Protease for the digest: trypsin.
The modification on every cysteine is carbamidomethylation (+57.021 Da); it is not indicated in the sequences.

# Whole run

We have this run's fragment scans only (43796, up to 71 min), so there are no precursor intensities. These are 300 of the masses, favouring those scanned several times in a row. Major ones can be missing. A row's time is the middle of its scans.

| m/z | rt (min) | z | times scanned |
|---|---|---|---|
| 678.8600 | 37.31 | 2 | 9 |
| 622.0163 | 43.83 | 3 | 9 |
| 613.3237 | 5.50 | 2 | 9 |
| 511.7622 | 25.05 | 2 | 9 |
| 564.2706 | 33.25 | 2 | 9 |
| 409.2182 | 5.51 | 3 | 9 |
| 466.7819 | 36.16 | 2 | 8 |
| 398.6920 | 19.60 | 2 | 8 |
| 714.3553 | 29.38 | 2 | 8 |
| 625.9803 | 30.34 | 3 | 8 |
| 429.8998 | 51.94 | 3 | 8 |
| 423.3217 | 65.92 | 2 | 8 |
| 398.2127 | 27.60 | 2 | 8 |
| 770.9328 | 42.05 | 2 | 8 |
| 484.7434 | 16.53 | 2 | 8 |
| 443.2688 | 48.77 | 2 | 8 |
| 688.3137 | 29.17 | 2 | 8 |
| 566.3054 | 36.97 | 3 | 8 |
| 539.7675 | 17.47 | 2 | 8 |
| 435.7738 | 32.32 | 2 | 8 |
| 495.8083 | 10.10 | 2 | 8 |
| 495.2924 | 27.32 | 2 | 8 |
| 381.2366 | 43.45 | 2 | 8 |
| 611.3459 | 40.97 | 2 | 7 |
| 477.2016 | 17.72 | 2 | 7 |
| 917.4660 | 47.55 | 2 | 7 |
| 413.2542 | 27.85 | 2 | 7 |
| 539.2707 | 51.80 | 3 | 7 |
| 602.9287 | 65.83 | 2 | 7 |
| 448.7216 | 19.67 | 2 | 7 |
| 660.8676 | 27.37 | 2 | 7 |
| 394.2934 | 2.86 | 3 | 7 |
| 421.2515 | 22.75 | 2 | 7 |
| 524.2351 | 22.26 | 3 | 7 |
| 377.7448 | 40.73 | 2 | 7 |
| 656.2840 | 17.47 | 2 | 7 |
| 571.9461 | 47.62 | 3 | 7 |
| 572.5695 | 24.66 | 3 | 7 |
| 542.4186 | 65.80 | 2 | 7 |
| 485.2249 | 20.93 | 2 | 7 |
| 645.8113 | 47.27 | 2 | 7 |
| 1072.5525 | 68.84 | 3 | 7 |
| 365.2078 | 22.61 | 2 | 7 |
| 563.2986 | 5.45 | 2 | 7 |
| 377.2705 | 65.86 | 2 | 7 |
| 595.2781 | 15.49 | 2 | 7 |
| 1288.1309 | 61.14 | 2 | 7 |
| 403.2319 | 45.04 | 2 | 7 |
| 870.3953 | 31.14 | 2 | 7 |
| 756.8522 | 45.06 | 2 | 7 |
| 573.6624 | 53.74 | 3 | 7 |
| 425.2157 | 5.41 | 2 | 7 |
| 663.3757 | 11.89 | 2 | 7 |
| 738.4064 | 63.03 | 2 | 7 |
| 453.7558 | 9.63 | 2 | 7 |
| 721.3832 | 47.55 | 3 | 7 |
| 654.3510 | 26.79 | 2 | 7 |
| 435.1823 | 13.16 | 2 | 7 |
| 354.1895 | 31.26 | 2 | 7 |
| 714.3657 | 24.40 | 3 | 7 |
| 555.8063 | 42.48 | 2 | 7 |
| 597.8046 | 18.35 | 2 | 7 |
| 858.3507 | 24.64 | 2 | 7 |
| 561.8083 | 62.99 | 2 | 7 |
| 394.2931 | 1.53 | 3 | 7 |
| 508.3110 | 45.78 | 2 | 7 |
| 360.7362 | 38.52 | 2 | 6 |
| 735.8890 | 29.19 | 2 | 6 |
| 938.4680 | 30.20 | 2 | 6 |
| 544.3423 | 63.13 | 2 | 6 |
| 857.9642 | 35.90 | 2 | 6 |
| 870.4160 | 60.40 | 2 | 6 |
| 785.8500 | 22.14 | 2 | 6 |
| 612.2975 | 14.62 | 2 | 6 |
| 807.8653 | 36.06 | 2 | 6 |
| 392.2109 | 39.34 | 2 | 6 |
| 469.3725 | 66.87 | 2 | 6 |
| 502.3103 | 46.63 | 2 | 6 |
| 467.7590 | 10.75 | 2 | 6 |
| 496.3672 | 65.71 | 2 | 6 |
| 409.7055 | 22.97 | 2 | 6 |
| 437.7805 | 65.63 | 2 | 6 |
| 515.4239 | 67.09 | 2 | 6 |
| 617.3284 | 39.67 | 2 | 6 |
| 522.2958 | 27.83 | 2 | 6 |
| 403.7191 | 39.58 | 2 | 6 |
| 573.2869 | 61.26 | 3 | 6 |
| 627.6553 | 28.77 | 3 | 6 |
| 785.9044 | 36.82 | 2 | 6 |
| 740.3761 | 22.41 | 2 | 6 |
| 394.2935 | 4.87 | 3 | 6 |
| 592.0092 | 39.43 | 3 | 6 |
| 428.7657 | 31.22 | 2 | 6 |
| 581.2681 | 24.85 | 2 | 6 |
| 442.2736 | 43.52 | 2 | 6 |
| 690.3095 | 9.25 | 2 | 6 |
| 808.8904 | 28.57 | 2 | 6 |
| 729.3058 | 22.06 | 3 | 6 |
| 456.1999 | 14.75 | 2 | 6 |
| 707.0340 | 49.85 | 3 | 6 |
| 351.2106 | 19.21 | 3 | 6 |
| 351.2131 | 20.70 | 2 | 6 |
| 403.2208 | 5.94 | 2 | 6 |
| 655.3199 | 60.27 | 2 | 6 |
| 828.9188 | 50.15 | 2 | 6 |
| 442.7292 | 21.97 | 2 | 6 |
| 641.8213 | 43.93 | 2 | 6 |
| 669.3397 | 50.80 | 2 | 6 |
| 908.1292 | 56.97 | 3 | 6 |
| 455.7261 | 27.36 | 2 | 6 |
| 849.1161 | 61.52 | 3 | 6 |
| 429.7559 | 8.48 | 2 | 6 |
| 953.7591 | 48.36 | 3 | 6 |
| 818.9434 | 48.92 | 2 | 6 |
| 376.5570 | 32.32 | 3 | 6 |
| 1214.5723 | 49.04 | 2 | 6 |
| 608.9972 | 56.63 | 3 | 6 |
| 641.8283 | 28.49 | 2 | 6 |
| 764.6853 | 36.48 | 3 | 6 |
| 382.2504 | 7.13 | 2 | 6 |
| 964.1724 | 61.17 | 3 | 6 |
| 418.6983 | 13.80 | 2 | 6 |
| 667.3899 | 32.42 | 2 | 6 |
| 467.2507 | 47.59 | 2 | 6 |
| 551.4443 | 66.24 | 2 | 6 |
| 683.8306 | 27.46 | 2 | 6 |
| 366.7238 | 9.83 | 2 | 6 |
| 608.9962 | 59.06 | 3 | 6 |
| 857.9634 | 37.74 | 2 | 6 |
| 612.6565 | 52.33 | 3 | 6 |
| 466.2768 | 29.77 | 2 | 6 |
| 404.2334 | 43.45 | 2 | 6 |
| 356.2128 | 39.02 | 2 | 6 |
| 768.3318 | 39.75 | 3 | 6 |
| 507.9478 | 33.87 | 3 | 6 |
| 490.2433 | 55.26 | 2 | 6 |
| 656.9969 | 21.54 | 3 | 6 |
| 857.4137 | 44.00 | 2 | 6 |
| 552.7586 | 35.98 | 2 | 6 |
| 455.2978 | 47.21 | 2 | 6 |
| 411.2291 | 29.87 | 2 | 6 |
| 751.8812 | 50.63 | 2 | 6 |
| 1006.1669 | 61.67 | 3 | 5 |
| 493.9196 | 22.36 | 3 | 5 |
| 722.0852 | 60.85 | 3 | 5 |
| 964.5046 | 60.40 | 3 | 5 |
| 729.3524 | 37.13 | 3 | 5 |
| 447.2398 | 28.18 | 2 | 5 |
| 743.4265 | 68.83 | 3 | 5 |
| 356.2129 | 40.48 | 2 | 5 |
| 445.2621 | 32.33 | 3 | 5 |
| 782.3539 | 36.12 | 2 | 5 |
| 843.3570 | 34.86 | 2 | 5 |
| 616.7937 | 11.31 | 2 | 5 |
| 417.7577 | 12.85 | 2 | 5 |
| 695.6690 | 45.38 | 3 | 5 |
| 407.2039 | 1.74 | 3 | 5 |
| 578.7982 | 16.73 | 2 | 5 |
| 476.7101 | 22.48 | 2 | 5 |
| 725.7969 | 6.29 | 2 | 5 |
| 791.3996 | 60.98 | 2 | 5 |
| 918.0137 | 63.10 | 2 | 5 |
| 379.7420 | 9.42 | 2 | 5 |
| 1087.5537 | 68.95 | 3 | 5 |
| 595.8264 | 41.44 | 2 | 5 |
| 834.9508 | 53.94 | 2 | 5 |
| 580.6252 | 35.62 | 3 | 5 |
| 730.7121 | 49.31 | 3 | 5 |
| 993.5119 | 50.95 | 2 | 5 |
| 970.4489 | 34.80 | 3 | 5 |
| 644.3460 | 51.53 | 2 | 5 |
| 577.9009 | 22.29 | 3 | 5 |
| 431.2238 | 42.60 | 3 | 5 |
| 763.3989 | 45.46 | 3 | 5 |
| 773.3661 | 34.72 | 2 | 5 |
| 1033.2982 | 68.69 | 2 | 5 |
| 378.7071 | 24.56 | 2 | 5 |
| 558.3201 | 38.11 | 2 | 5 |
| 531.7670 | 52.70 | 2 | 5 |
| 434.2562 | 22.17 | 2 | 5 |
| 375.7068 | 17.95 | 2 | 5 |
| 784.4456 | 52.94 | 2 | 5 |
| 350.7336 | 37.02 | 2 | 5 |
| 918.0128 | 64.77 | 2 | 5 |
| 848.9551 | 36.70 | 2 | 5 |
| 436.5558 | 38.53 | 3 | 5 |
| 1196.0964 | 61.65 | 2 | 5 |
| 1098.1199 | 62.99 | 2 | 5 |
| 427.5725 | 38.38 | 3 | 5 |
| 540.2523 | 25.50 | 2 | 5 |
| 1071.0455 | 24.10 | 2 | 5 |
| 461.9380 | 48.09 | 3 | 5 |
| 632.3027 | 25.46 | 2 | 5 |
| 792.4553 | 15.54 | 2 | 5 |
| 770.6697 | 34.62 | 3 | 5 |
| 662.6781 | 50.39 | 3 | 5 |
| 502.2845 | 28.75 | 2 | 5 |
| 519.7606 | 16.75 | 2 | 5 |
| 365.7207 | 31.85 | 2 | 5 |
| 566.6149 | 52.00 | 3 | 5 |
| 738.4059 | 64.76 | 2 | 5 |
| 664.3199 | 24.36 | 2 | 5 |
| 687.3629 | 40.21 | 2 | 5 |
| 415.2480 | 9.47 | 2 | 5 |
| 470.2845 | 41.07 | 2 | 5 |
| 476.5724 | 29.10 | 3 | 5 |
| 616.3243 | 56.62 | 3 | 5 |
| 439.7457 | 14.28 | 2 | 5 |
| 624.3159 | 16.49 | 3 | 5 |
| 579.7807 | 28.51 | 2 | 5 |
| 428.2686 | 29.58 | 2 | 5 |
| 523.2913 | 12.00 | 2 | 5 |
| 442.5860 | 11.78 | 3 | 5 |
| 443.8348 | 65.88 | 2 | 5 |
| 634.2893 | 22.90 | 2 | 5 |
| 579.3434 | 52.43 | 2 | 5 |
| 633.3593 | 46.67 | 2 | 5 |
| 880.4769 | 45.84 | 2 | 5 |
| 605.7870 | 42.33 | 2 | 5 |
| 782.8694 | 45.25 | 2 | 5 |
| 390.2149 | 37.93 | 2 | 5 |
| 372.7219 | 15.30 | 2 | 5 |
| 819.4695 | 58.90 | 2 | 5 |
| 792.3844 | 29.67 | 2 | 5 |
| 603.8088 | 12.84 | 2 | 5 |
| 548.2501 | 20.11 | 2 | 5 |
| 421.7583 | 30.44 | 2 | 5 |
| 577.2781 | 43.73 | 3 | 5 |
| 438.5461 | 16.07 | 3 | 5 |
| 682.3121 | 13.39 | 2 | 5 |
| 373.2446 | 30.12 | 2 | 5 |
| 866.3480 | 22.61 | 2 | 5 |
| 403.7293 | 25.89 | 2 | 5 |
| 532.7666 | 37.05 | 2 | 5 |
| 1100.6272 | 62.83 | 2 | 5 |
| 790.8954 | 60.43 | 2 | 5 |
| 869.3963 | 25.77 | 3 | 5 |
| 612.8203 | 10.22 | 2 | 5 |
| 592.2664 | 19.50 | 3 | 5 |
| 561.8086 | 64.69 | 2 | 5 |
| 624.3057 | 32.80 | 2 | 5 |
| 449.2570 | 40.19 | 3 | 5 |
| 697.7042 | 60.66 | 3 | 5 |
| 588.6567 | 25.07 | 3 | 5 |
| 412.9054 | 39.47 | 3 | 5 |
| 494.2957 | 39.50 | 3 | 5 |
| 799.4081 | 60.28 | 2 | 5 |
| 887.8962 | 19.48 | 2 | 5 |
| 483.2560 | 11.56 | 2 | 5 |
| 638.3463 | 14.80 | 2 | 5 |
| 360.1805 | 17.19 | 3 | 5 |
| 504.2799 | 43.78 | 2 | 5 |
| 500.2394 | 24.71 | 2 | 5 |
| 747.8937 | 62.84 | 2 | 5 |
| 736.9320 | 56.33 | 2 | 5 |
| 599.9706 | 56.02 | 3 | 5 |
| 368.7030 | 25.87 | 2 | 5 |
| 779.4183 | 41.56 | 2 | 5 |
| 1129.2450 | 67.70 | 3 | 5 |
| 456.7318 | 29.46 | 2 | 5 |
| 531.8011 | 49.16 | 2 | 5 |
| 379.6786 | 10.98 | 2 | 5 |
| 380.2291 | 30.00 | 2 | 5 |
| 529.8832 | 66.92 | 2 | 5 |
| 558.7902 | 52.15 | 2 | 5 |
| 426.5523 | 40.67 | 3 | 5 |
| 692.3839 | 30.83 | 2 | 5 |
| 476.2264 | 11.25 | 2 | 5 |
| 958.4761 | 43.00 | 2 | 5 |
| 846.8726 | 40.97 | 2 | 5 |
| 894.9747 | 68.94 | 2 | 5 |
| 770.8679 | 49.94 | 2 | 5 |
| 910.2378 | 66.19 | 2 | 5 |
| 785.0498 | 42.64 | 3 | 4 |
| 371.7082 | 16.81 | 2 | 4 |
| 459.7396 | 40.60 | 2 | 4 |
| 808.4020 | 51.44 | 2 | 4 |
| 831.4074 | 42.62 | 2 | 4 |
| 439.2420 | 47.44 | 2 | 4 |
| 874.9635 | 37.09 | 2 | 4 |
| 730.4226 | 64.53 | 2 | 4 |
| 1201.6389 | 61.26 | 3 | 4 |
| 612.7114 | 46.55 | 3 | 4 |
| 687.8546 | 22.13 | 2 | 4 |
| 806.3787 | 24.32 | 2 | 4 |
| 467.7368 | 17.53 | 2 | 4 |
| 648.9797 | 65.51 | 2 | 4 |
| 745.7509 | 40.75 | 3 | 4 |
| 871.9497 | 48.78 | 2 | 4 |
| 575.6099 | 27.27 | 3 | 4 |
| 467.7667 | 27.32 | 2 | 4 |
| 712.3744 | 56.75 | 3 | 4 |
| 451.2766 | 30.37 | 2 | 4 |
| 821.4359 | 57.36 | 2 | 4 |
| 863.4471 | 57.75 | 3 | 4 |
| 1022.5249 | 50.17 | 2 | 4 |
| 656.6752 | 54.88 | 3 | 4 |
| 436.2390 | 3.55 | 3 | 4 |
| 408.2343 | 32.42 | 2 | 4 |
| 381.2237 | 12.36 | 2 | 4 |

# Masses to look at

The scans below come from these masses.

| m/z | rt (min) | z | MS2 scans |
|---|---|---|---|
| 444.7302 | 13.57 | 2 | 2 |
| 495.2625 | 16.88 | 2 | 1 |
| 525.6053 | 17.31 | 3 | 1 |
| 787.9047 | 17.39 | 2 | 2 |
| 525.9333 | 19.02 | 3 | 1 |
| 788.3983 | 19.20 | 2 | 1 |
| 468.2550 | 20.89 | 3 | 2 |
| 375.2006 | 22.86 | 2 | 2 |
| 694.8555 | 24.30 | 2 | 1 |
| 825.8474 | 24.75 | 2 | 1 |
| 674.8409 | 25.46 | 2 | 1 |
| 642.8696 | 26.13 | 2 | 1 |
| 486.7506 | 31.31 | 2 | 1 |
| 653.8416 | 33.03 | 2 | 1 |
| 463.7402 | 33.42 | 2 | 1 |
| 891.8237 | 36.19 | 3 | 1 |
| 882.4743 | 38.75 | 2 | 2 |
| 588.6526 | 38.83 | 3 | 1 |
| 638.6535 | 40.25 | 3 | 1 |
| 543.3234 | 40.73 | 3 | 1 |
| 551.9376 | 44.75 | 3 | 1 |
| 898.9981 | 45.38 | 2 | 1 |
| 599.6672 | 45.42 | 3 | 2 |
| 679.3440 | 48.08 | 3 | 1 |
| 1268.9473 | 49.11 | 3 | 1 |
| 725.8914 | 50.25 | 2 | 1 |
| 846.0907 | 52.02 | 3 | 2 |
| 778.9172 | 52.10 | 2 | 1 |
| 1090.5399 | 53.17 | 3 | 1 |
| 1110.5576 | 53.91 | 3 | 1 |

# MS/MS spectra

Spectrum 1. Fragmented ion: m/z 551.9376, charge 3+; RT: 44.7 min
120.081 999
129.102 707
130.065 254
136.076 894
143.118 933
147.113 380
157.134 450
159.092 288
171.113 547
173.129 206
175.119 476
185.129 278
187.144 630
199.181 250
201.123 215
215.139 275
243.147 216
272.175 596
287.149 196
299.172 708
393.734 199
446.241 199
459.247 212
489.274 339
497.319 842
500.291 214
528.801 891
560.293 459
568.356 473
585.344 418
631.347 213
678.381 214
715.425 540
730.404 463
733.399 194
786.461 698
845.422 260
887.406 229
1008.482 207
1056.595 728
Best hit: LAQEGFYDGLTFHR
Confidence in the match: 0.99
Peak identities: {"immonium F": 120.081, "immonium Y": 136.076, "a2": 157.134, "y1": 175.119, "b2": 185.129, "y3": 459.247, "y4": 560.293, "y6": 730.404, "y7": 845.422, "y8": 1008.482}

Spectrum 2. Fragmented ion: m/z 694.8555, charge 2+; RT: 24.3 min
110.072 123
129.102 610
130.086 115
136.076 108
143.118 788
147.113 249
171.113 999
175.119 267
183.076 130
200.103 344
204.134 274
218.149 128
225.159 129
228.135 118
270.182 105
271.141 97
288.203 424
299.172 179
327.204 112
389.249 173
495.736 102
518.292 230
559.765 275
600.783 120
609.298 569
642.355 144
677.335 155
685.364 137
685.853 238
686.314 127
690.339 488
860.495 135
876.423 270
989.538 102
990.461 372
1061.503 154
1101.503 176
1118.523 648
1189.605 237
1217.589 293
Best hit: AQAEETVEKDLR
Confidence in the match: 0.95
Peak identities: {"y1": 175.119, "b2-NH3": 183.076, "b2": 200.103, "b3": 271.141, "y2": 288.203, "y5-H2O": 642.355, "parent-H2O++": 685.853, "b10": 1101.503, "y10": 1189.605}
Probable second peptide in the scan: AVVGANWGDEGKGK, 2+, precursor 694.35. Ions: y1 147.113, b2 171.113, y2 204.134, b3 270.182, b4 327.204, y4 389.249, y5 518.292, y7 690.339, y8 876.423, y9 990.461, y10 1061.503, y11 1118.523, y12 1217.589

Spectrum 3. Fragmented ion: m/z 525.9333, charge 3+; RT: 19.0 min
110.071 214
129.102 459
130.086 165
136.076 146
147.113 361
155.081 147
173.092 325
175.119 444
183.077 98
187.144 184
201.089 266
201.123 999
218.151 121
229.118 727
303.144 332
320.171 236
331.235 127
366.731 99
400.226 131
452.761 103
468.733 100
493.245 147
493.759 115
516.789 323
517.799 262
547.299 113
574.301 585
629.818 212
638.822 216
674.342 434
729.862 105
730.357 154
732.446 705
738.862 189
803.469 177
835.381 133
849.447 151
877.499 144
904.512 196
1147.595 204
Best hit: VEAEN(deam)GATAGKTDLAK
Confidence in the match: 0.99
Peak identities: {"y1-H2O": 129.102, "y1-NH3": 130.086, "y1": 147.113, "int. AT-H2O": 155.081, "int. AT": 173.092, "int. EA-H2O": 183.077, "int. EA": 201.089, "a2": 201.123, "y2": 218.151, "b2": 229.118, "y3": 331.235, "y9++": 452.761, "y11++": 516.789, "y12++": 574.301, "y13-H2O++": 629.818, "y13++": 638.822, "y14++": 674.342, "y15-H2O++": 729.862, "y15-NH3++": 730.357, "y15++": 738.862, "y8": 803.469, "y9": 904.512, "y12": 1147.595}

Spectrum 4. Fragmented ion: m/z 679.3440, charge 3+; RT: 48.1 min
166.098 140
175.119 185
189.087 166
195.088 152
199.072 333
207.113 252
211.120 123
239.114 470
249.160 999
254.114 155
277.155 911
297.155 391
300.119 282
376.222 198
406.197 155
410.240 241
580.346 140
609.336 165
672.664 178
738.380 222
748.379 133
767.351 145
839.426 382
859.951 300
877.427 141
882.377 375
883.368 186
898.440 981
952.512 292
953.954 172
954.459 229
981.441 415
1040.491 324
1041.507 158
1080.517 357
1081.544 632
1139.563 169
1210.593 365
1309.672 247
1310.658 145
Best hit: DTTPAQIVAVYENTEKEK
Confidence in the match: 0.90
Peak identities: {"a2": 189.087, "b2-H2O": 199.072, "int. PAQ": 297.155, "b3-H2O": 300.119, "int. PAQI": 410.240, "int. PAQIVA": 580.346, "y6": 748.379, "y15++": 859.951, "y7": 877.427, "y8": 1040.491, "y9": 1139.563, "y10": 1210.593, "y11": 1309.672}

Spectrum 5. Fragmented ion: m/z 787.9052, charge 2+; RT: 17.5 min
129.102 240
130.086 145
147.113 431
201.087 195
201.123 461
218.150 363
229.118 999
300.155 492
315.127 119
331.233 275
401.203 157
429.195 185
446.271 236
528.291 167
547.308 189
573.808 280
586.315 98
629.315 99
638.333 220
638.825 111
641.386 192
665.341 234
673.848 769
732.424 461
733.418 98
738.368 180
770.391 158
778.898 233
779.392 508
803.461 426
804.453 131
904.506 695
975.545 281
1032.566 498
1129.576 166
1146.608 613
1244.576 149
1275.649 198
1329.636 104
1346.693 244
Relative to scan 3, this peptide measures about 0.98 Da lighter. Recurring here: scan 3's b2, y1, y2, y3, y8 and y9. Moved by the same mass, divided by the ion's charge: scan 3's y12 to 1146.608, y12++ to 573.808, y13++ to 638.333, y14++ to 673.848, y15++ to 738.368.
Best hit: VEAENGATAGKTDLAK
Confidence in the match: 0.99
Peak identities: {"y1-H2O": 129.102, "y1-NH3": 130.086, "y1": 147.113, "int. EA": 201.087, "a2": 201.123, "y2": 218.150, "b2": 229.118, "b3": 300.155, "int. AEN": 315.127, "y3": 331.233, "a4": 401.203, "b4": 429.195, "y5": 547.308, "y12++": 573.808, "y13++": 638.333, "y14-NH3++": 665.341, "y14++": 673.848, "y7": 732.424, "y15++": 738.368, "parent-H2O++": 778.898, "parent-NH3++": 779.392, "y8": 803.461, "y9": 904.506, "y10": 975.545, "y11": 1032.566, "y12-NH3": 1129.576, "y12": 1146.608, "b13": 1244.576, "y13": 1275.649, "y14": 1346.693}

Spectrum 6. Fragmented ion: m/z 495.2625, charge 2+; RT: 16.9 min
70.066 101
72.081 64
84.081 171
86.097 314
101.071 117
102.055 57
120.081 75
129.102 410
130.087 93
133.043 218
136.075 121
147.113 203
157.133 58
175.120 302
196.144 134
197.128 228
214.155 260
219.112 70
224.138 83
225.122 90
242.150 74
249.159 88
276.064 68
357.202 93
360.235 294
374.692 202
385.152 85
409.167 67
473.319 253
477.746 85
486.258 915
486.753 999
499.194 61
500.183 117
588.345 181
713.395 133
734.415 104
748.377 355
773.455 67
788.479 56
Best hit: QLCDIGKR
Confidence in the match: 0.99
Peak identities: {"immonium K-NH3": 84.081, "immonium L/I": 86.097, "a1": 101.071, "immonium C(cam)": 133.043, "y1": 175.120, "a2": 214.155, "b2-H2O": 224.138, "b2-NH3": 225.122, "b2": 242.150, "int. CD": 276.064, "y3": 360.235, "y6++": 374.692, "b3-NH3": 385.152, "y4": 473.319, "parent-H2O++": 486.258, "parent-NH3++": 486.753, "b4-H2O": 499.194, "b4-NH3": 500.183, "y5": 588.345, "y6": 748.377}

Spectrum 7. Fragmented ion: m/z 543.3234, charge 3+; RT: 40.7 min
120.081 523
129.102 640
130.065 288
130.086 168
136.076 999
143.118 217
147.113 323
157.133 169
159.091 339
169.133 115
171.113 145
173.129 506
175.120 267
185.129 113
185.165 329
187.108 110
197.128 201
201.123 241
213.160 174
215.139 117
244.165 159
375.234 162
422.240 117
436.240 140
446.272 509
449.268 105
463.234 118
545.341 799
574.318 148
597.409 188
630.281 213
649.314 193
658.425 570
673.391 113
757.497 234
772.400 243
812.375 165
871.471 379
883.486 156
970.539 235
Best hit: M(ox)AGLKPSAVVIVATVR
Confidence in the match: 0.90
Peak identities: {"y1": 175.120, "y3": 375.234, "b9++": 436.240, "y4": 446.272, "y5": 545.341, "y6": 658.425, "y7": 757.497, "b8": 772.400, "b9": 871.471, "b10": 970.539}

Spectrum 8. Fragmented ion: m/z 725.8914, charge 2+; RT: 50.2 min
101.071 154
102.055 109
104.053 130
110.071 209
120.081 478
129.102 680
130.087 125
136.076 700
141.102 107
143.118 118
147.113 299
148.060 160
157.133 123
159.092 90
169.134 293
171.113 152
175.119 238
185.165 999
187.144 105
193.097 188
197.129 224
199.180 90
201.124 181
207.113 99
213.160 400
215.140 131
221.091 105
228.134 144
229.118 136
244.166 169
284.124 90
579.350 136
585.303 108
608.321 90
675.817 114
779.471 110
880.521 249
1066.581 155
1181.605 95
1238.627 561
Best hit: VLGDGETTVAFTLK
Confidence in the match: 0.99
Peak identities: {"immonium E": 102.055, "immonium F": 120.081, "y1-H2O": 129.102, "y1-NH3": 130.087, "int. LG-CO": 143.118, "y1": 147.113, "int. LG": 171.113, "a2": 185.165, "int. TL-CO": 187.144, "int. TL-H2O": 197.129, "int. TV": 201.124, "b2": 213.160, "int. TL": 215.140, "y5": 579.350, "y7": 779.471, "y8": 880.521, "y10": 1066.581, "y11": 1181.605, "y12": 1238.627}

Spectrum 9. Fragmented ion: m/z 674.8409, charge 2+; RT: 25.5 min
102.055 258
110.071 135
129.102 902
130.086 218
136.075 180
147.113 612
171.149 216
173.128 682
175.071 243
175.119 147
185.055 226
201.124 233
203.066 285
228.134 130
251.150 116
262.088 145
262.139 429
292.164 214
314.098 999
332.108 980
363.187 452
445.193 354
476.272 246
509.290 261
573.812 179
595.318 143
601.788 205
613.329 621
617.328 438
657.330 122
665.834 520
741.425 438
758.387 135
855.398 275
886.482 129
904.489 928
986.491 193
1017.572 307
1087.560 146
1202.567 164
Best hit: DSEIYKHLTDK
Confidence in the match: 0.99
Peak identities: {"immonium E": 102.055, "immonium H": 110.071, "y1-H2O": 129.102, "y1-NH3": 130.086, "immonium Y": 136.075, "y1": 147.113, "a2": 175.071, "b2-H2O": 185.055, "b2": 203.066, "int. HL": 251.150, "y2": 262.139, "int. YK": 292.164, "b3-H2O": 314.098, "b3": 332.108, "y3": 363.187, "b4": 445.193, "y4": 476.272, "y8++": 509.290, "y9++": 573.812, "y5-H2O": 595.318, "b10++": 601.788, "y5": 613.329, "y10++": 617.328, "parent-H2O++": 665.834, "y6": 741.425, "b7-H2O": 855.398, "y7-H2O": 886.482, "y7": 904.489, "b8": 986.491, "y8": 1017.572, "b10": 1202.567}

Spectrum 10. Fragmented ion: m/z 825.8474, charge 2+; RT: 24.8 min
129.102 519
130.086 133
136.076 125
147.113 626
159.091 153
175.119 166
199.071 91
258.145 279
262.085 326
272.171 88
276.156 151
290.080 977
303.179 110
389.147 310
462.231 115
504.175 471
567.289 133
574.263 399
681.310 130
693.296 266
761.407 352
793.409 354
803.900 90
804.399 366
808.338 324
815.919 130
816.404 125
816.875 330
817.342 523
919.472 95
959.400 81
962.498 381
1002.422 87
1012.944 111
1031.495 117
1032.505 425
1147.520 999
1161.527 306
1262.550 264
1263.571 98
Best hit: CEVDPNKDCAWEK
Confidence in the match: 0.99
Peak identities: {"y1-H2O": 129.102, "y1-NH3": 130.086, "y1": 147.113, "immonium W": 159.091, "y2-H2O": 258.145, "a2": 262.085, "y2": 276.156, "b2": 290.080, "b3": 389.147, "y3": 462.231, "b4": 504.175, "y9++": 574.263, "y11++": 681.310, "y5": 693.296, "y9": 1147.520, "y10": 1262.550}

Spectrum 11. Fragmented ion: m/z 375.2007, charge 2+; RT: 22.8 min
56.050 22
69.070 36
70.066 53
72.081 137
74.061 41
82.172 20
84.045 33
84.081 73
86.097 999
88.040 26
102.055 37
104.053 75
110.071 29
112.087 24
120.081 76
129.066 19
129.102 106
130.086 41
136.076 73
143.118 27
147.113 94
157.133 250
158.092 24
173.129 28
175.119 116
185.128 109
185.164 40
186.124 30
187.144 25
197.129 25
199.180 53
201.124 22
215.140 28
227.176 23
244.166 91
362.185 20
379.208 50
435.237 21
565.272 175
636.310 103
Best hit: IAGEFGR
Confidence in the match: 0.90
Peak identities: {"immonium E-H2O": 84.045, "immonium L/I": 86.097, "immonium E": 102.055, "immonium R-NH3": 112.087, "immonium F": 120.081, "int. AG": 129.066, "a2": 157.133, "y1-NH3": 158.092, "y1": 175.119, "b2": 185.128, "y3-NH3": 362.185, "y3": 379.208, "y5": 565.272, "y6": 636.310}

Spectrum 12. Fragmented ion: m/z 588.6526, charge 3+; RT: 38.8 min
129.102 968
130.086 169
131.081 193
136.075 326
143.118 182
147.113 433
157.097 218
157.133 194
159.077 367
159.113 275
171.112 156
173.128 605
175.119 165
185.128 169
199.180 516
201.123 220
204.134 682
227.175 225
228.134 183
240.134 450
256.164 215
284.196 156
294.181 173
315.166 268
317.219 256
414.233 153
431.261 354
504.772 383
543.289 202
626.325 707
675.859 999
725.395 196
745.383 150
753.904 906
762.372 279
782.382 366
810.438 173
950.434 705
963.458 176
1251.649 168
Best hit: ASVGVVGNGDHNLINIGK
Confidence in the match: 0.99
Peak identities: {"y1-H2O": 129.102, "y1-NH3": 130.086, "a2": 131.081, "int. IG-CO": 143.118, "y1": 147.113, "int. VG": 157.097, "b2": 159.077, "y3++": 159.113, "int. IG": 171.112, "int. LI-CO": 199.180, "y2": 204.134, "int. LI": 227.175, "int. NL": 228.134, "b3-H2O": 240.134, "int. VGV": 256.164, "b4": 315.166, "y3": 317.219, "b5": 414.233, "y4": 431.261, "y12++": 626.325, "y13++": 675.859, "y14++": 725.395, "y15-NH3++": 745.383, "y15++": 753.904, "y12": 1251.649}

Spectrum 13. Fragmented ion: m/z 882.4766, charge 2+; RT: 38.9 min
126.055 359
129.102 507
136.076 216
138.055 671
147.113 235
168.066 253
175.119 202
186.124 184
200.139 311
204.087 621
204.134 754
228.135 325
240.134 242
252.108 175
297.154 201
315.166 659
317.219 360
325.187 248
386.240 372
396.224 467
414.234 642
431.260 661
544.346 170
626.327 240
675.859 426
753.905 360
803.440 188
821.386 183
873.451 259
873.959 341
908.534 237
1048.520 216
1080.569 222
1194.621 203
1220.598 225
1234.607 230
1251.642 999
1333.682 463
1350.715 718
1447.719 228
Same neutral mass as scan 12, at another charge and at about the same time. The peaks in common include that scan's y1, y2, y3, y4, y12, y12++, y13++ and y15++.
Best hit: ASVGVVGNGDHNLINIGK
Confidence in the match: 0.99
Peak identities: {"y1-H2O": 129.102, "y1": 147.113, "y2-H2O": 186.124, "int. NL-CO": 200.139, "y2": 204.134, "int. NL": 228.135, "b3-H2O": 240.134, "int. HN": 252.108, "b4-H2O": 297.154, "b4": 315.166, "y3": 317.219, "a5": 386.240, "b5-H2O": 396.224, "b5": 414.234, "y4": 431.260, "y5": 544.346, "y12++": 626.327, "y13++": 675.859, "y15++": 753.905, "y16++": 803.440, "parent-NH3++": 873.959, "y8": 908.534, "y10": 1080.569, "y11": 1194.621, "b13": 1220.598, "y12-NH3": 1234.607, "y12": 1251.642, "b14": 1333.682, "y13": 1350.715, "b15": 1447.719}

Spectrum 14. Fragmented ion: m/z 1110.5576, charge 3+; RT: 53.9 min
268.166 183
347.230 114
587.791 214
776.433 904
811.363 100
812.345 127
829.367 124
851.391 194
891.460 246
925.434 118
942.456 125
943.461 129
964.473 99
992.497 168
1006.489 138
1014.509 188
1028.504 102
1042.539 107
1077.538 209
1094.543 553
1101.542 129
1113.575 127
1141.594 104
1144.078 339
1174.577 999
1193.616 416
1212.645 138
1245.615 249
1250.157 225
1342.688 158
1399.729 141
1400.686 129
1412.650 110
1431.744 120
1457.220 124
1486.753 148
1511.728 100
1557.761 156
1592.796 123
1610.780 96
Best hit: LTAEDNGQIVVGFRPEDAGLAPADDPNAFSLK isolated at M+2
Confidence in the match: 0.99
Peak identities: {"b3-H2O": 268.166, "y3": 347.230, "y11++": 587.791, "y7": 776.433, "b8-H2O": 811.363, "b8-NH3": 812.345, "b8": 829.367, "y8": 891.460, "b9-NH3": 925.434, "b9": 942.456, "b9 iso1": 943.461, "y19++": 992.497, "y9": 1006.489, "y10": 1077.538, "y21++": 1094.543, "y22++": 1144.078, "y11": 1174.577, "y23++": 1193.616, "y12": 1245.615, "y24++": 1250.157, "y26++": 1342.688, "y27++": 1399.729, "y28++": 1457.220, "y15": 1486.753}

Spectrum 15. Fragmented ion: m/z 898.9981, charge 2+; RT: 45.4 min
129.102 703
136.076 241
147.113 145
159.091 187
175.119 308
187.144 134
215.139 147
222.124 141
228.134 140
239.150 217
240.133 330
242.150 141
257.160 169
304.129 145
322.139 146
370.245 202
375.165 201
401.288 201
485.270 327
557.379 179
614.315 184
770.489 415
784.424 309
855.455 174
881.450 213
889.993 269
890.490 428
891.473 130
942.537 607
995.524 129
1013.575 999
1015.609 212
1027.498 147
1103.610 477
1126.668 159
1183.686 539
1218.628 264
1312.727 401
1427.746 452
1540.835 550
Best hit: KQLDEGIAGDNVGVLLR
Confidence in the match: 0.99
Peak identities: {"y1": 175.119, "b2-H2O": 239.150, "b2-NH3": 240.133, "int. QL": 242.150, "b2": 257.160, "b3": 370.245, "y3": 401.288, "b4": 485.270, "y5": 557.379, "b5": 614.315, "y7": 770.489, "b7": 784.424, "b8": 855.455, "parent-H2O++": 889.993, "parent-NH3++": 890.490, "y9": 942.537, "y10": 1013.575, "b10": 1027.498, "y11": 1126.668, "y12": 1183.686, "y13": 1312.727, "y14": 1427.746, "y15": 1540.835}

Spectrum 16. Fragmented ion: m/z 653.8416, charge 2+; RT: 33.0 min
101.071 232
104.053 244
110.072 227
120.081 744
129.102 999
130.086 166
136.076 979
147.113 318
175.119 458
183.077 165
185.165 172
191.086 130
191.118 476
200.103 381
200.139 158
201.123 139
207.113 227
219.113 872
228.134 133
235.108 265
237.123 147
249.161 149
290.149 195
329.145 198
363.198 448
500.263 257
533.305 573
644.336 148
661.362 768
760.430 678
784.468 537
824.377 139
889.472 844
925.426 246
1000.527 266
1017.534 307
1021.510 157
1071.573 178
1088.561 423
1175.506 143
Best hit: FAAQEVQGISTR
Confidence in the match: 0.99
Peak identities: {"immonium Q": 101.071, "immonium F": 120.081, "y1": 175.119, "a2": 191.118, "int. AQ": 200.103, "int. VQ-CO": 200.139, "int. IS": 201.123, "b2": 219.113, "int. VQ": 228.134, "b3": 290.149, "int. AQE": 329.145, "y3": 363.198, "y9-H2O++": 500.263, "y5": 533.305, "y6-NH3": 644.336, "y6": 661.362, "y7": 760.430, "y8": 889.472, "y9": 1017.534, "y10": 1088.561}

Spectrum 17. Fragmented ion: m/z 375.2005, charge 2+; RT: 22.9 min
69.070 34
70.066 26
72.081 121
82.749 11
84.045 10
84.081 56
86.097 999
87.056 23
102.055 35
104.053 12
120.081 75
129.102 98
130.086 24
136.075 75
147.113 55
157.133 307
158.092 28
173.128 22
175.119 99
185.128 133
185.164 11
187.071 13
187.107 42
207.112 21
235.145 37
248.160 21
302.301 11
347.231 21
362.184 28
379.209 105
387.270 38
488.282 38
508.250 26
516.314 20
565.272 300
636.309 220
Same precursor as scan 11 and at about the same time. Shared peaks include that scan's b2, y1, y3, y5 and y6.
Best hit: IAGEFGR
Confidence in the match: 0.98
Peak identities: {"immonium E-H2O": 84.045, "immonium L/I": 86.097, "immonium E": 102.055, "immonium F": 120.081, "a2": 157.133, "y1-NH3": 158.092, "y1": 175.119, "b2": 185.128, "int. GE": 187.071, "y3-NH3": 362.184, "y3": 379.209, "y4": 508.250, "y5": 565.272, "y6": 636.309}

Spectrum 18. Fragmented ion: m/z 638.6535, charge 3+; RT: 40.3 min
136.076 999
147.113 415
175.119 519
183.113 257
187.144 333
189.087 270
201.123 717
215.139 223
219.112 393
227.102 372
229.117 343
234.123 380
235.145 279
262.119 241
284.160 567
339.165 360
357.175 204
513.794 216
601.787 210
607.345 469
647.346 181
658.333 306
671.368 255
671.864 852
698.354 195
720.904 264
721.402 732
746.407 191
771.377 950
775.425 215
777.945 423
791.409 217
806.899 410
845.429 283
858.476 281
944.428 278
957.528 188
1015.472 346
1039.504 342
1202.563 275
Best hit: STIAPEIYGHFSEHLGR
Confidence in the match: 0.99
Peak identities: {"immonium Y": 136.076, "y1": 175.119, "b2": 189.087, "b3-H2O": 284.160, "y10++": 601.787, "y11++": 658.333, "y6": 698.354, "y13++": 771.377, "y14++": 806.899, "y7": 845.429, "y9": 1039.504, "y10": 1202.563}

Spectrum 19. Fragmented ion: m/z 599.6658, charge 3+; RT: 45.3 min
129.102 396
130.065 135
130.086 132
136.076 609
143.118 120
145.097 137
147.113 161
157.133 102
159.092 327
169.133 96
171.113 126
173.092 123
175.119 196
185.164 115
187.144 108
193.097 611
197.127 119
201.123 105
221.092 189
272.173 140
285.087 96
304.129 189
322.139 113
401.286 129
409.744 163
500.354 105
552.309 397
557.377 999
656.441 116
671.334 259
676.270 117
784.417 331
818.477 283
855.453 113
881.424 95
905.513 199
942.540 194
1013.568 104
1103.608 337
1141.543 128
Same neutral mass as scan 15, in a different charge state and at about the same time. Shared peaks include scan 15's b7, b8, y1, y3, y5, y9 and y10.
Best hit: KQLDEGIAGDNVGVLLR
Confidence in the match: 0.99
Peak identities: {"y1": 175.119, "y3": 401.286, "y4": 500.354, "y5": 557.377, "y6": 656.441, "b6": 671.334, "b7": 784.417, "b8": 855.453, "y9": 942.540, "y10": 1013.568, "b11": 1141.543}

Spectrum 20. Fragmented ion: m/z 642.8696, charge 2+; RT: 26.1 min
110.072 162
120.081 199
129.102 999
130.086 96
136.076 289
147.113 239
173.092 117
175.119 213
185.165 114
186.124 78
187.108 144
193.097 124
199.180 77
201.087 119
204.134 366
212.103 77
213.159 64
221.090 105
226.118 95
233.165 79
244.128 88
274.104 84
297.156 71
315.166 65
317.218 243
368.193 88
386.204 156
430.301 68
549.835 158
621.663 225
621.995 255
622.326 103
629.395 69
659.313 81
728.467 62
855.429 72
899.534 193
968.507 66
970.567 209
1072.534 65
Best hit: ADKAGNVQAIIGK
Confidence in the match: 0.99
Peak identities: {"y1-H2O": 129.102, "y1-NH3": 130.086, "y1": 147.113, "y2-H2O": 186.124, "y2-NH3": 187.108, "y2": 204.134, "b3-H2O": 297.156, "b3": 315.166, "y3": 317.218, "b4-H2O": 368.193, "b4": 386.204, "y4": 430.301, "y11++": 549.835, "y6": 629.395, "y7": 728.467, "b9": 855.429, "y9": 899.534, "b10": 968.507, "y10": 970.567}

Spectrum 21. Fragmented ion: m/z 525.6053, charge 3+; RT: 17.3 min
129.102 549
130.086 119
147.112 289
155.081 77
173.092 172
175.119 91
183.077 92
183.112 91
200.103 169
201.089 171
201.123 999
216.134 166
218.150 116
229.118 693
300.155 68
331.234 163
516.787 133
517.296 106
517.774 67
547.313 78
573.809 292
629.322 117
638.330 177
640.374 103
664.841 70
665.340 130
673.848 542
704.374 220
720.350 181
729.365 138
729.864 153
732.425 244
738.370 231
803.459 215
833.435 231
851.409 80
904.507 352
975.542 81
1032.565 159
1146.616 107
The same neutral mass as scan 5, in a different charge state and at about the same time. The peaks in common include that scan's y9, y10, y11, y12, y12++, y13++, y14++ and y15++.
Best hit: VEAENGATAGKTDLAK
Confidence in the match: 0.99
Peak identities: {"y1-H2O": 129.102, "y1-NH3": 130.086, "y1": 147.112, "int. AT-H2O": 155.081, "int. AT": 173.092, "int. EA-H2O": 183.077, "int. EA": 201.089, "a2": 201.123, "y2": 218.150, "b2": 229.118, "b3": 300.155, "y3": 331.234, "y11++": 516.787, "y5": 547.313, "y12++": 573.809, "y13-H2O++": 629.322, "y13++": 638.330, "y14-H2O++": 664.841, "y14-NH3++": 665.340, "y14++": 673.848, "y15-H2O++": 729.365, "y15-H2O++ iso1": 729.864, "y7": 732.425, "y15++": 738.370, "y8": 803.459, "y9": 904.507, "y10": 975.542, "y11": 1032.565, "y12": 1146.616}

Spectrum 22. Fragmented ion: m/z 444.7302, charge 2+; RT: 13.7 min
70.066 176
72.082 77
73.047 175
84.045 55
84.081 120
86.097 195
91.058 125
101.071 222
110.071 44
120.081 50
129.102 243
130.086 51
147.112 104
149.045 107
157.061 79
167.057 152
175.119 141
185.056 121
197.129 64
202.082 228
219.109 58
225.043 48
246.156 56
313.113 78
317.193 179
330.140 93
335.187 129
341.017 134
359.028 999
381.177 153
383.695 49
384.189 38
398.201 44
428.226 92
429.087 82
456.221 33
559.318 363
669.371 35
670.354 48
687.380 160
Best hit: SNQIEAAR
Confidence in the match: 0.99
Peak identities: {"immonium E-H2O": 84.045, "immonium L/I": 86.097, "immonium Q": 101.071, "y1": 175.119, "b2-NH3": 185.056, "b2": 202.082, "y2": 246.156, "b3-NH3": 313.113, "y3": 317.193, "b3": 330.140, "y6-H2O++": 335.187, "y4-H2O": 428.226, "y5": 559.318, "y6-H2O": 669.371, "y6-NH3": 670.354, "y6": 687.380}

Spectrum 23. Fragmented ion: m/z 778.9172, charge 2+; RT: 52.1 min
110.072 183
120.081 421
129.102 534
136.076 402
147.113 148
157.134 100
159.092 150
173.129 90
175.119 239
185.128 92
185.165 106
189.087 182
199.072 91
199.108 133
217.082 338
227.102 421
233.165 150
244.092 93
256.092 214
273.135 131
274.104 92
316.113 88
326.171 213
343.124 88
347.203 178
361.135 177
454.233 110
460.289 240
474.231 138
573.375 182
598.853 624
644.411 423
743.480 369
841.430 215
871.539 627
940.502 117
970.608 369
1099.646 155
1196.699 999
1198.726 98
Best hit: DTGSPEVQIAILSAR
Confidence in the match: 0.99
Peak identities: {"int. IA-CO": 157.134, "y1": 175.119, "int. IA": 185.128, "a2": 189.087, "b2-H2O": 199.072, "int. PE-CO": 199.108, "b2": 217.082, "int. PE": 227.102, "b3-H2O": 256.092, "b3": 274.104, "int. PEV": 326.171, "b4-H2O": 343.124, "b4": 361.135, "int. PEVQ": 454.233, "y11++": 598.853, "y7": 743.480, "y8": 871.539, "y9": 970.608, "y10": 1099.646, "y11": 1196.699}

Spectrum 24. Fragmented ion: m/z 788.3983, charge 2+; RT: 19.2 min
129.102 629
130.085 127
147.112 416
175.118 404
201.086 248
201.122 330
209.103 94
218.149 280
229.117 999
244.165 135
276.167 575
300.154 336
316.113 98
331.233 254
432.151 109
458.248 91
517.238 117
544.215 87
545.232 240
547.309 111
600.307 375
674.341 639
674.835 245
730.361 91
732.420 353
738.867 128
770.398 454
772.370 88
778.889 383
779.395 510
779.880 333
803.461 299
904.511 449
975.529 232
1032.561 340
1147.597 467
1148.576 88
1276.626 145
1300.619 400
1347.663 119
Same neutral mass as scan 3, in a different charge state and at about the same time. The peaks in common include scan 3's y1, y2, y3, y8, y9, y12, y14++ and y15++.
Best hit: VEAEN(deam)GATAGKTDLAK
Confidence in the match: 0.99
Peak identities: {"y1-H2O": 129.102, "y1-NH3": 130.085, "y1": 147.112, "int. EA": 201.086, "a2": 201.122, "y2": 218.149, "b2": 229.117, "b3": 300.154, "int. AEN(deam)": 316.113, "y3": 331.233, "b5": 544.215, "y5": 547.309, "y14++": 674.341, "y15-NH3++": 730.361, "y7": 732.420, "y15++": 738.867, "parent-H2O++": 779.395, "parent-NH3++": 779.880, "y8": 803.461, "y9": 904.511, "y10": 975.529, "y11": 1032.561, "y12": 1147.597, "y13": 1276.626, "y14": 1347.663}

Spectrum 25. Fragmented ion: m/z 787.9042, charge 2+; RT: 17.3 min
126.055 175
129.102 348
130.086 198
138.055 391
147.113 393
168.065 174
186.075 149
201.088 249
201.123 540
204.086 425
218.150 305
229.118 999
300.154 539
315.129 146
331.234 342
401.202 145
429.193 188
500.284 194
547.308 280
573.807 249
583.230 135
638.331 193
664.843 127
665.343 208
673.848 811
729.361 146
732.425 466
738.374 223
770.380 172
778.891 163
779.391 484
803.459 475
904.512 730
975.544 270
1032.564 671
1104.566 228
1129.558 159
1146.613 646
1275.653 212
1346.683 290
The same neutral mass as scan 21, at another charge and at about the same time. Shared peaks include scan 21's y9, y10, y11, y12, y12++, y13++, y14++ and y15++.
Best hit: VEAENGATAGKTDLAK
Confidence in the match: 0.99
Peak identities: {"y1-H2O": 129.102, "y1-NH3": 130.086, "y1": 147.113, "int. EA": 201.088, "a2": 201.123, "y2": 218.150, "b2": 229.118, "b3": 300.154, "int. AEN": 315.129, "y3": 331.234, "a4": 401.202, "b4": 429.193, "y5": 547.308, "y12++": 573.807, "b6-NH3": 583.230, "y13++": 638.331, "y14-H2O++": 664.843, "y14-NH3++": 665.343, "y14++": 673.848, "y15-H2O++": 729.361, "y7": 732.425, "y15++": 738.374, "parent-H2O++": 778.891, "parent-NH3++": 779.391, "y8": 803.459, "y9": 904.512, "y10": 975.544, "y11": 1032.564, "b12": 1129.558, "y12": 1146.613, "y13": 1275.653, "y14": 1346.683}

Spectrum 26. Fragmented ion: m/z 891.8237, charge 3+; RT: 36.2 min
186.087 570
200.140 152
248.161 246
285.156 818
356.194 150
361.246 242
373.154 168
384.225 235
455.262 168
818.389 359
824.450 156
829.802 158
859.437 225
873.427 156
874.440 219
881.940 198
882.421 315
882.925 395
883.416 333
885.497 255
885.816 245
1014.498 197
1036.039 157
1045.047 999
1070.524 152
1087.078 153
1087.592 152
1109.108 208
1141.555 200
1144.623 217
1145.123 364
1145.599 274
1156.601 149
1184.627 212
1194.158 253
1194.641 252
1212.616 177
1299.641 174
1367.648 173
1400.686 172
Best hit: GQVVAKPGSVTPHTKFEGEVYVLTK isolated at M+2
Confidence in the match: 0.90
Peak identities: {"b2": 186.087, "int. AK": 200.140, "y2": 248.161, "b3": 285.156, "y3": 361.246, "b4": 384.225, "b5": 455.262, "y19-H2O++": 1036.039, "y19++": 1045.047, "y20++": 1109.108, "y21++": 1144.623, "y21++ iso1": 1145.123, "y10": 1184.627, "y22++": 1194.158}

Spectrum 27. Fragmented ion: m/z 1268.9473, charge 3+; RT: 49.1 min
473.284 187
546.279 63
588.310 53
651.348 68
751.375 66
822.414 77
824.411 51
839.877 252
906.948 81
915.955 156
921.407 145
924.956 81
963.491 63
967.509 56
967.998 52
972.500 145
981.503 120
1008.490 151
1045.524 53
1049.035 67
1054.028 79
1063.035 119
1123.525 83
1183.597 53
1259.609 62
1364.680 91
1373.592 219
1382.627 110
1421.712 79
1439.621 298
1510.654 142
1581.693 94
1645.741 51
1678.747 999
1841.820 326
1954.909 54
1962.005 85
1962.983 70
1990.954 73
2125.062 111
Best hit: ELASLHGTKYTYGPGATTIYPAAGGSDDWAYDQGIR isolated at M+2
Confidence in the match: 0.90
Peak identities: {"y4": 473.284, "y5": 588.310, "b6": 651.348, "y6": 751.375, "y7": 822.414, "y16++": 839.877, "b18-H2O++": 915.955, "y17++": 921.407, "b18++": 924.956, "b19-H2O++": 972.500, "b19++": 981.503, "y8": 1008.490, "b20-H2O++": 1054.028, "b20++": 1063.035, "y9": 1123.525, "b12": 1364.680, "b13": 1421.712, "y13": 1439.621, "y14": 1510.654, "y15": 1581.693, "y16": 1678.747, "y17": 1841.820, "y18": 1954.909, "b19": 1962.005, "b20": 2125.062}

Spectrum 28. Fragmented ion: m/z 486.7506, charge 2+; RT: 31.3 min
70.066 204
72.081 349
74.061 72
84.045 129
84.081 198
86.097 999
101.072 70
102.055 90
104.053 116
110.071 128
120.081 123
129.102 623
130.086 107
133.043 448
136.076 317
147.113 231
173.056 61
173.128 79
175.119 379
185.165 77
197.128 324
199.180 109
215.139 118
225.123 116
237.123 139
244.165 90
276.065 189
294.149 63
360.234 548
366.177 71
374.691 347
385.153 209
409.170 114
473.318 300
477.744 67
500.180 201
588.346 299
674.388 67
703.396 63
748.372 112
Against scan 6, the neutral mass is about 17.02 Da lighter. The peaks in common include that scan's y1, y3, y4, y5, y6 and y6++. Shifted by that mass: scan 6's b2 to 225.123.
Best hit: (pyro)-QLCDIGKR
Confidence in the match: 0.99
Peak identities: {"a1": 84.045, "immonium K-NH3": 84.081, "immonium L/I": 86.097, "immonium Q": 101.072, "immonium C(cam)": 133.043, "y1": 175.119, "a2": 197.128, "b2": 225.123, "int. CD": 276.065, "y3": 360.234, "y6-NH3++": 366.177, "y6++": 374.691, "b3": 385.153, "y4": 473.318, "parent-H2O++": 477.744, "b4": 500.180, "y5": 588.346, "y6": 748.372}

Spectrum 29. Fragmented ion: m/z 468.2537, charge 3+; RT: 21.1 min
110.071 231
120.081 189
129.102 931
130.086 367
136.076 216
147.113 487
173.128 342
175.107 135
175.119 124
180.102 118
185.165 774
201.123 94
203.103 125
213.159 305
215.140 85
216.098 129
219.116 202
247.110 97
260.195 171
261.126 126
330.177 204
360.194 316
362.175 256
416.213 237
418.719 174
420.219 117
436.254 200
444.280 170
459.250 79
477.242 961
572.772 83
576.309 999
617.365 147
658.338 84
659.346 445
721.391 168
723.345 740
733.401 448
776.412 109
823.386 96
Best hit: KQKVEMELPGDK isolated at M+1
Confidence in the match: 0.80
Peak identities: {"b2-H2O++": 120.081, "y1-H2O": 129.102, "y1-NH3": 130.086, "y1": 147.113, "y4": 416.213, "y6": 658.338, "y6 iso1": 659.346}

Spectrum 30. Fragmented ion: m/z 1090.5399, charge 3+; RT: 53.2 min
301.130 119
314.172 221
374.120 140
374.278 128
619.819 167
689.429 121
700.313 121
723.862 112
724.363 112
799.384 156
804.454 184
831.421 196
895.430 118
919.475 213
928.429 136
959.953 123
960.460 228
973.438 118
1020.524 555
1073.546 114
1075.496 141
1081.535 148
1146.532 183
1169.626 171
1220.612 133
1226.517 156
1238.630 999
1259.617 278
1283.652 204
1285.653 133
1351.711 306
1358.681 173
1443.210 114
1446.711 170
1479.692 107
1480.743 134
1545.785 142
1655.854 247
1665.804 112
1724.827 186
Best hit: ALEAGEEVEKLNYVDEEIFATDDTVDKVK
Confidence in the match: 0.99
Peak identities: {"b3": 314.172, "int. DEE": 374.120, "y3": 374.278, "y11++": 619.819, "b7": 700.313, "b13++": 723.862, "b13++ iso1": 724.363, "b8": 799.384, "y7": 804.454, "b16++": 895.430, "y8": 919.475, "b9": 928.429, "b17++": 959.953, "b17++ iso1": 960.460, "y9": 1020.524, "y10-H2O": 1073.546, "y11-H2O": 1220.612, "y11": 1238.630, "b12": 1283.652, "y22++": 1285.653, "y12": 1351.711, "y25++": 1443.210, "b13": 1446.711, "b14": 1545.785, "y15": 1724.827}

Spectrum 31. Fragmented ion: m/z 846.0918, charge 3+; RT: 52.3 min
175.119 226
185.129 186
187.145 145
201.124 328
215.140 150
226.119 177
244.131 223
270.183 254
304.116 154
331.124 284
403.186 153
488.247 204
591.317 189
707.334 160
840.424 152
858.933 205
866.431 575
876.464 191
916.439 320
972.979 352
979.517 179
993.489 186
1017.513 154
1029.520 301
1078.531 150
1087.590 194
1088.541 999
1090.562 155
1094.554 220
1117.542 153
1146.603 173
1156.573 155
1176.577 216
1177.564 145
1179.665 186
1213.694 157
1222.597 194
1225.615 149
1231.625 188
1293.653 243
Best hit: YADKLIDYINTHPDFIQPESR isolated at M+1
Confidence in the match: 0.90
Peak identities: {"y1": 175.119, "y4": 488.247, "b5": 591.317, "y14++": 858.933, "y7": 876.464, "y15++": 916.439, "y16++": 972.979, "y17++": 1029.520, "y9": 1088.541, "y10": 1225.615, "b11-NH3": 1293.653}

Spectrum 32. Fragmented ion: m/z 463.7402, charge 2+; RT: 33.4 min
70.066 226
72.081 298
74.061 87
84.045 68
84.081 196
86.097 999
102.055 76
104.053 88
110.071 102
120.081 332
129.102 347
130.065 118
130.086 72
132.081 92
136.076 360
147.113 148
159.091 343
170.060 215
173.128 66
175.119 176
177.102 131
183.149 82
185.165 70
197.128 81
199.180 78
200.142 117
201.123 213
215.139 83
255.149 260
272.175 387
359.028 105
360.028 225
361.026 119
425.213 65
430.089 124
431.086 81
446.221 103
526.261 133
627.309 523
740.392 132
Best hit: WLTTYSR
Confidence in the match: 0.99
Peak identities: {"immonium T": 74.061, "immonium L/I": 86.097, "immonium Y": 136.076, "immonium W": 159.091, "y1": 175.119, "int. LT-H2O": 197.128, "int. LT": 215.139, "a2": 272.175, "y3": 425.213, "y4": 526.261, "y5": 627.309, "y6": 740.392}

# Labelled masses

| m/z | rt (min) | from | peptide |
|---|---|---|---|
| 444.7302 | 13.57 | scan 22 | SNQIEAAR |
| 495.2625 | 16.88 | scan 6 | QLCDIGKR |
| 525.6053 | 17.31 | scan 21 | VEAENGATAGKTDLAK |
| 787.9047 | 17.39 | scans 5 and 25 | VEAENGATAGKTDLAK |
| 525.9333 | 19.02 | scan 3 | VEAEN(deam)GATAGKTDLAK |
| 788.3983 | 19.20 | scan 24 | VEAEN(deam)GATAGKTDLAK |
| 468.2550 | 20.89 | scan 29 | KQKVEMELPGDK isolated at M+1 (uncertain) |
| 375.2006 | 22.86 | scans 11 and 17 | IAGEFGR |
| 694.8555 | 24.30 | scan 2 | AQAEETVEKDLR |
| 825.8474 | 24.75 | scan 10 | CEVDPNKDCAWEK |
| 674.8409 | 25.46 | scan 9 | DSEIYKHLTDK |
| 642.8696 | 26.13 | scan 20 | ADKAGNVQAIIGK |
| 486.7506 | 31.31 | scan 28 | (pyro)-QLCDIGKR |
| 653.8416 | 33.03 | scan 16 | FAAQEVQGISTR |
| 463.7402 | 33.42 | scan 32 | WLTTYSR |
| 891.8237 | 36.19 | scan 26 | GQVVAKPGSVTPHTKFEGEVYVLTK isolated at M+2 |
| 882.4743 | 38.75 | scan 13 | ASVGVVGNGDHNLINIGK |
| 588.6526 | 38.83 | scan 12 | ASVGVVGNGDHNLINIGK |
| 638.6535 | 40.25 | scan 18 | STIAPEIYGHFSEHLGR |
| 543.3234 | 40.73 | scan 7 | M(ox)AGLKPSAVVIVATVR |
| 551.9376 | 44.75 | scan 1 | LAQEGFYDGLTFHR |
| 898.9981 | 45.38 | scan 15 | KQLDEGIAGDNVGVLLR |
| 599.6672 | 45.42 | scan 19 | KQLDEGIAGDNVGVLLR |
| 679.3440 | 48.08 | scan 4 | DTTPAQIVAVYENTEKEK |
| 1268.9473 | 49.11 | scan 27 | ELASLHGTKYTYGPGATTIYPAAGGSDDWAYDQGIR isolated at M+2 |
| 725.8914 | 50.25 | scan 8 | VLGDGETTVAFTLK |
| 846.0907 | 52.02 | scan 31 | YADKLIDYINTHPDFIQPESR isolated at M+1 |
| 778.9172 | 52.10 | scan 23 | DTGSPEVQIAILSAR |
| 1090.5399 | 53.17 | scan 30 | ALEAGEEVEKLNYVDEEIFATDDTVDKVK |
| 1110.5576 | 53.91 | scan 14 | LTAEDNGQIVVGFRPEDAGLAPADDPNAFSLK isolated at M+2 |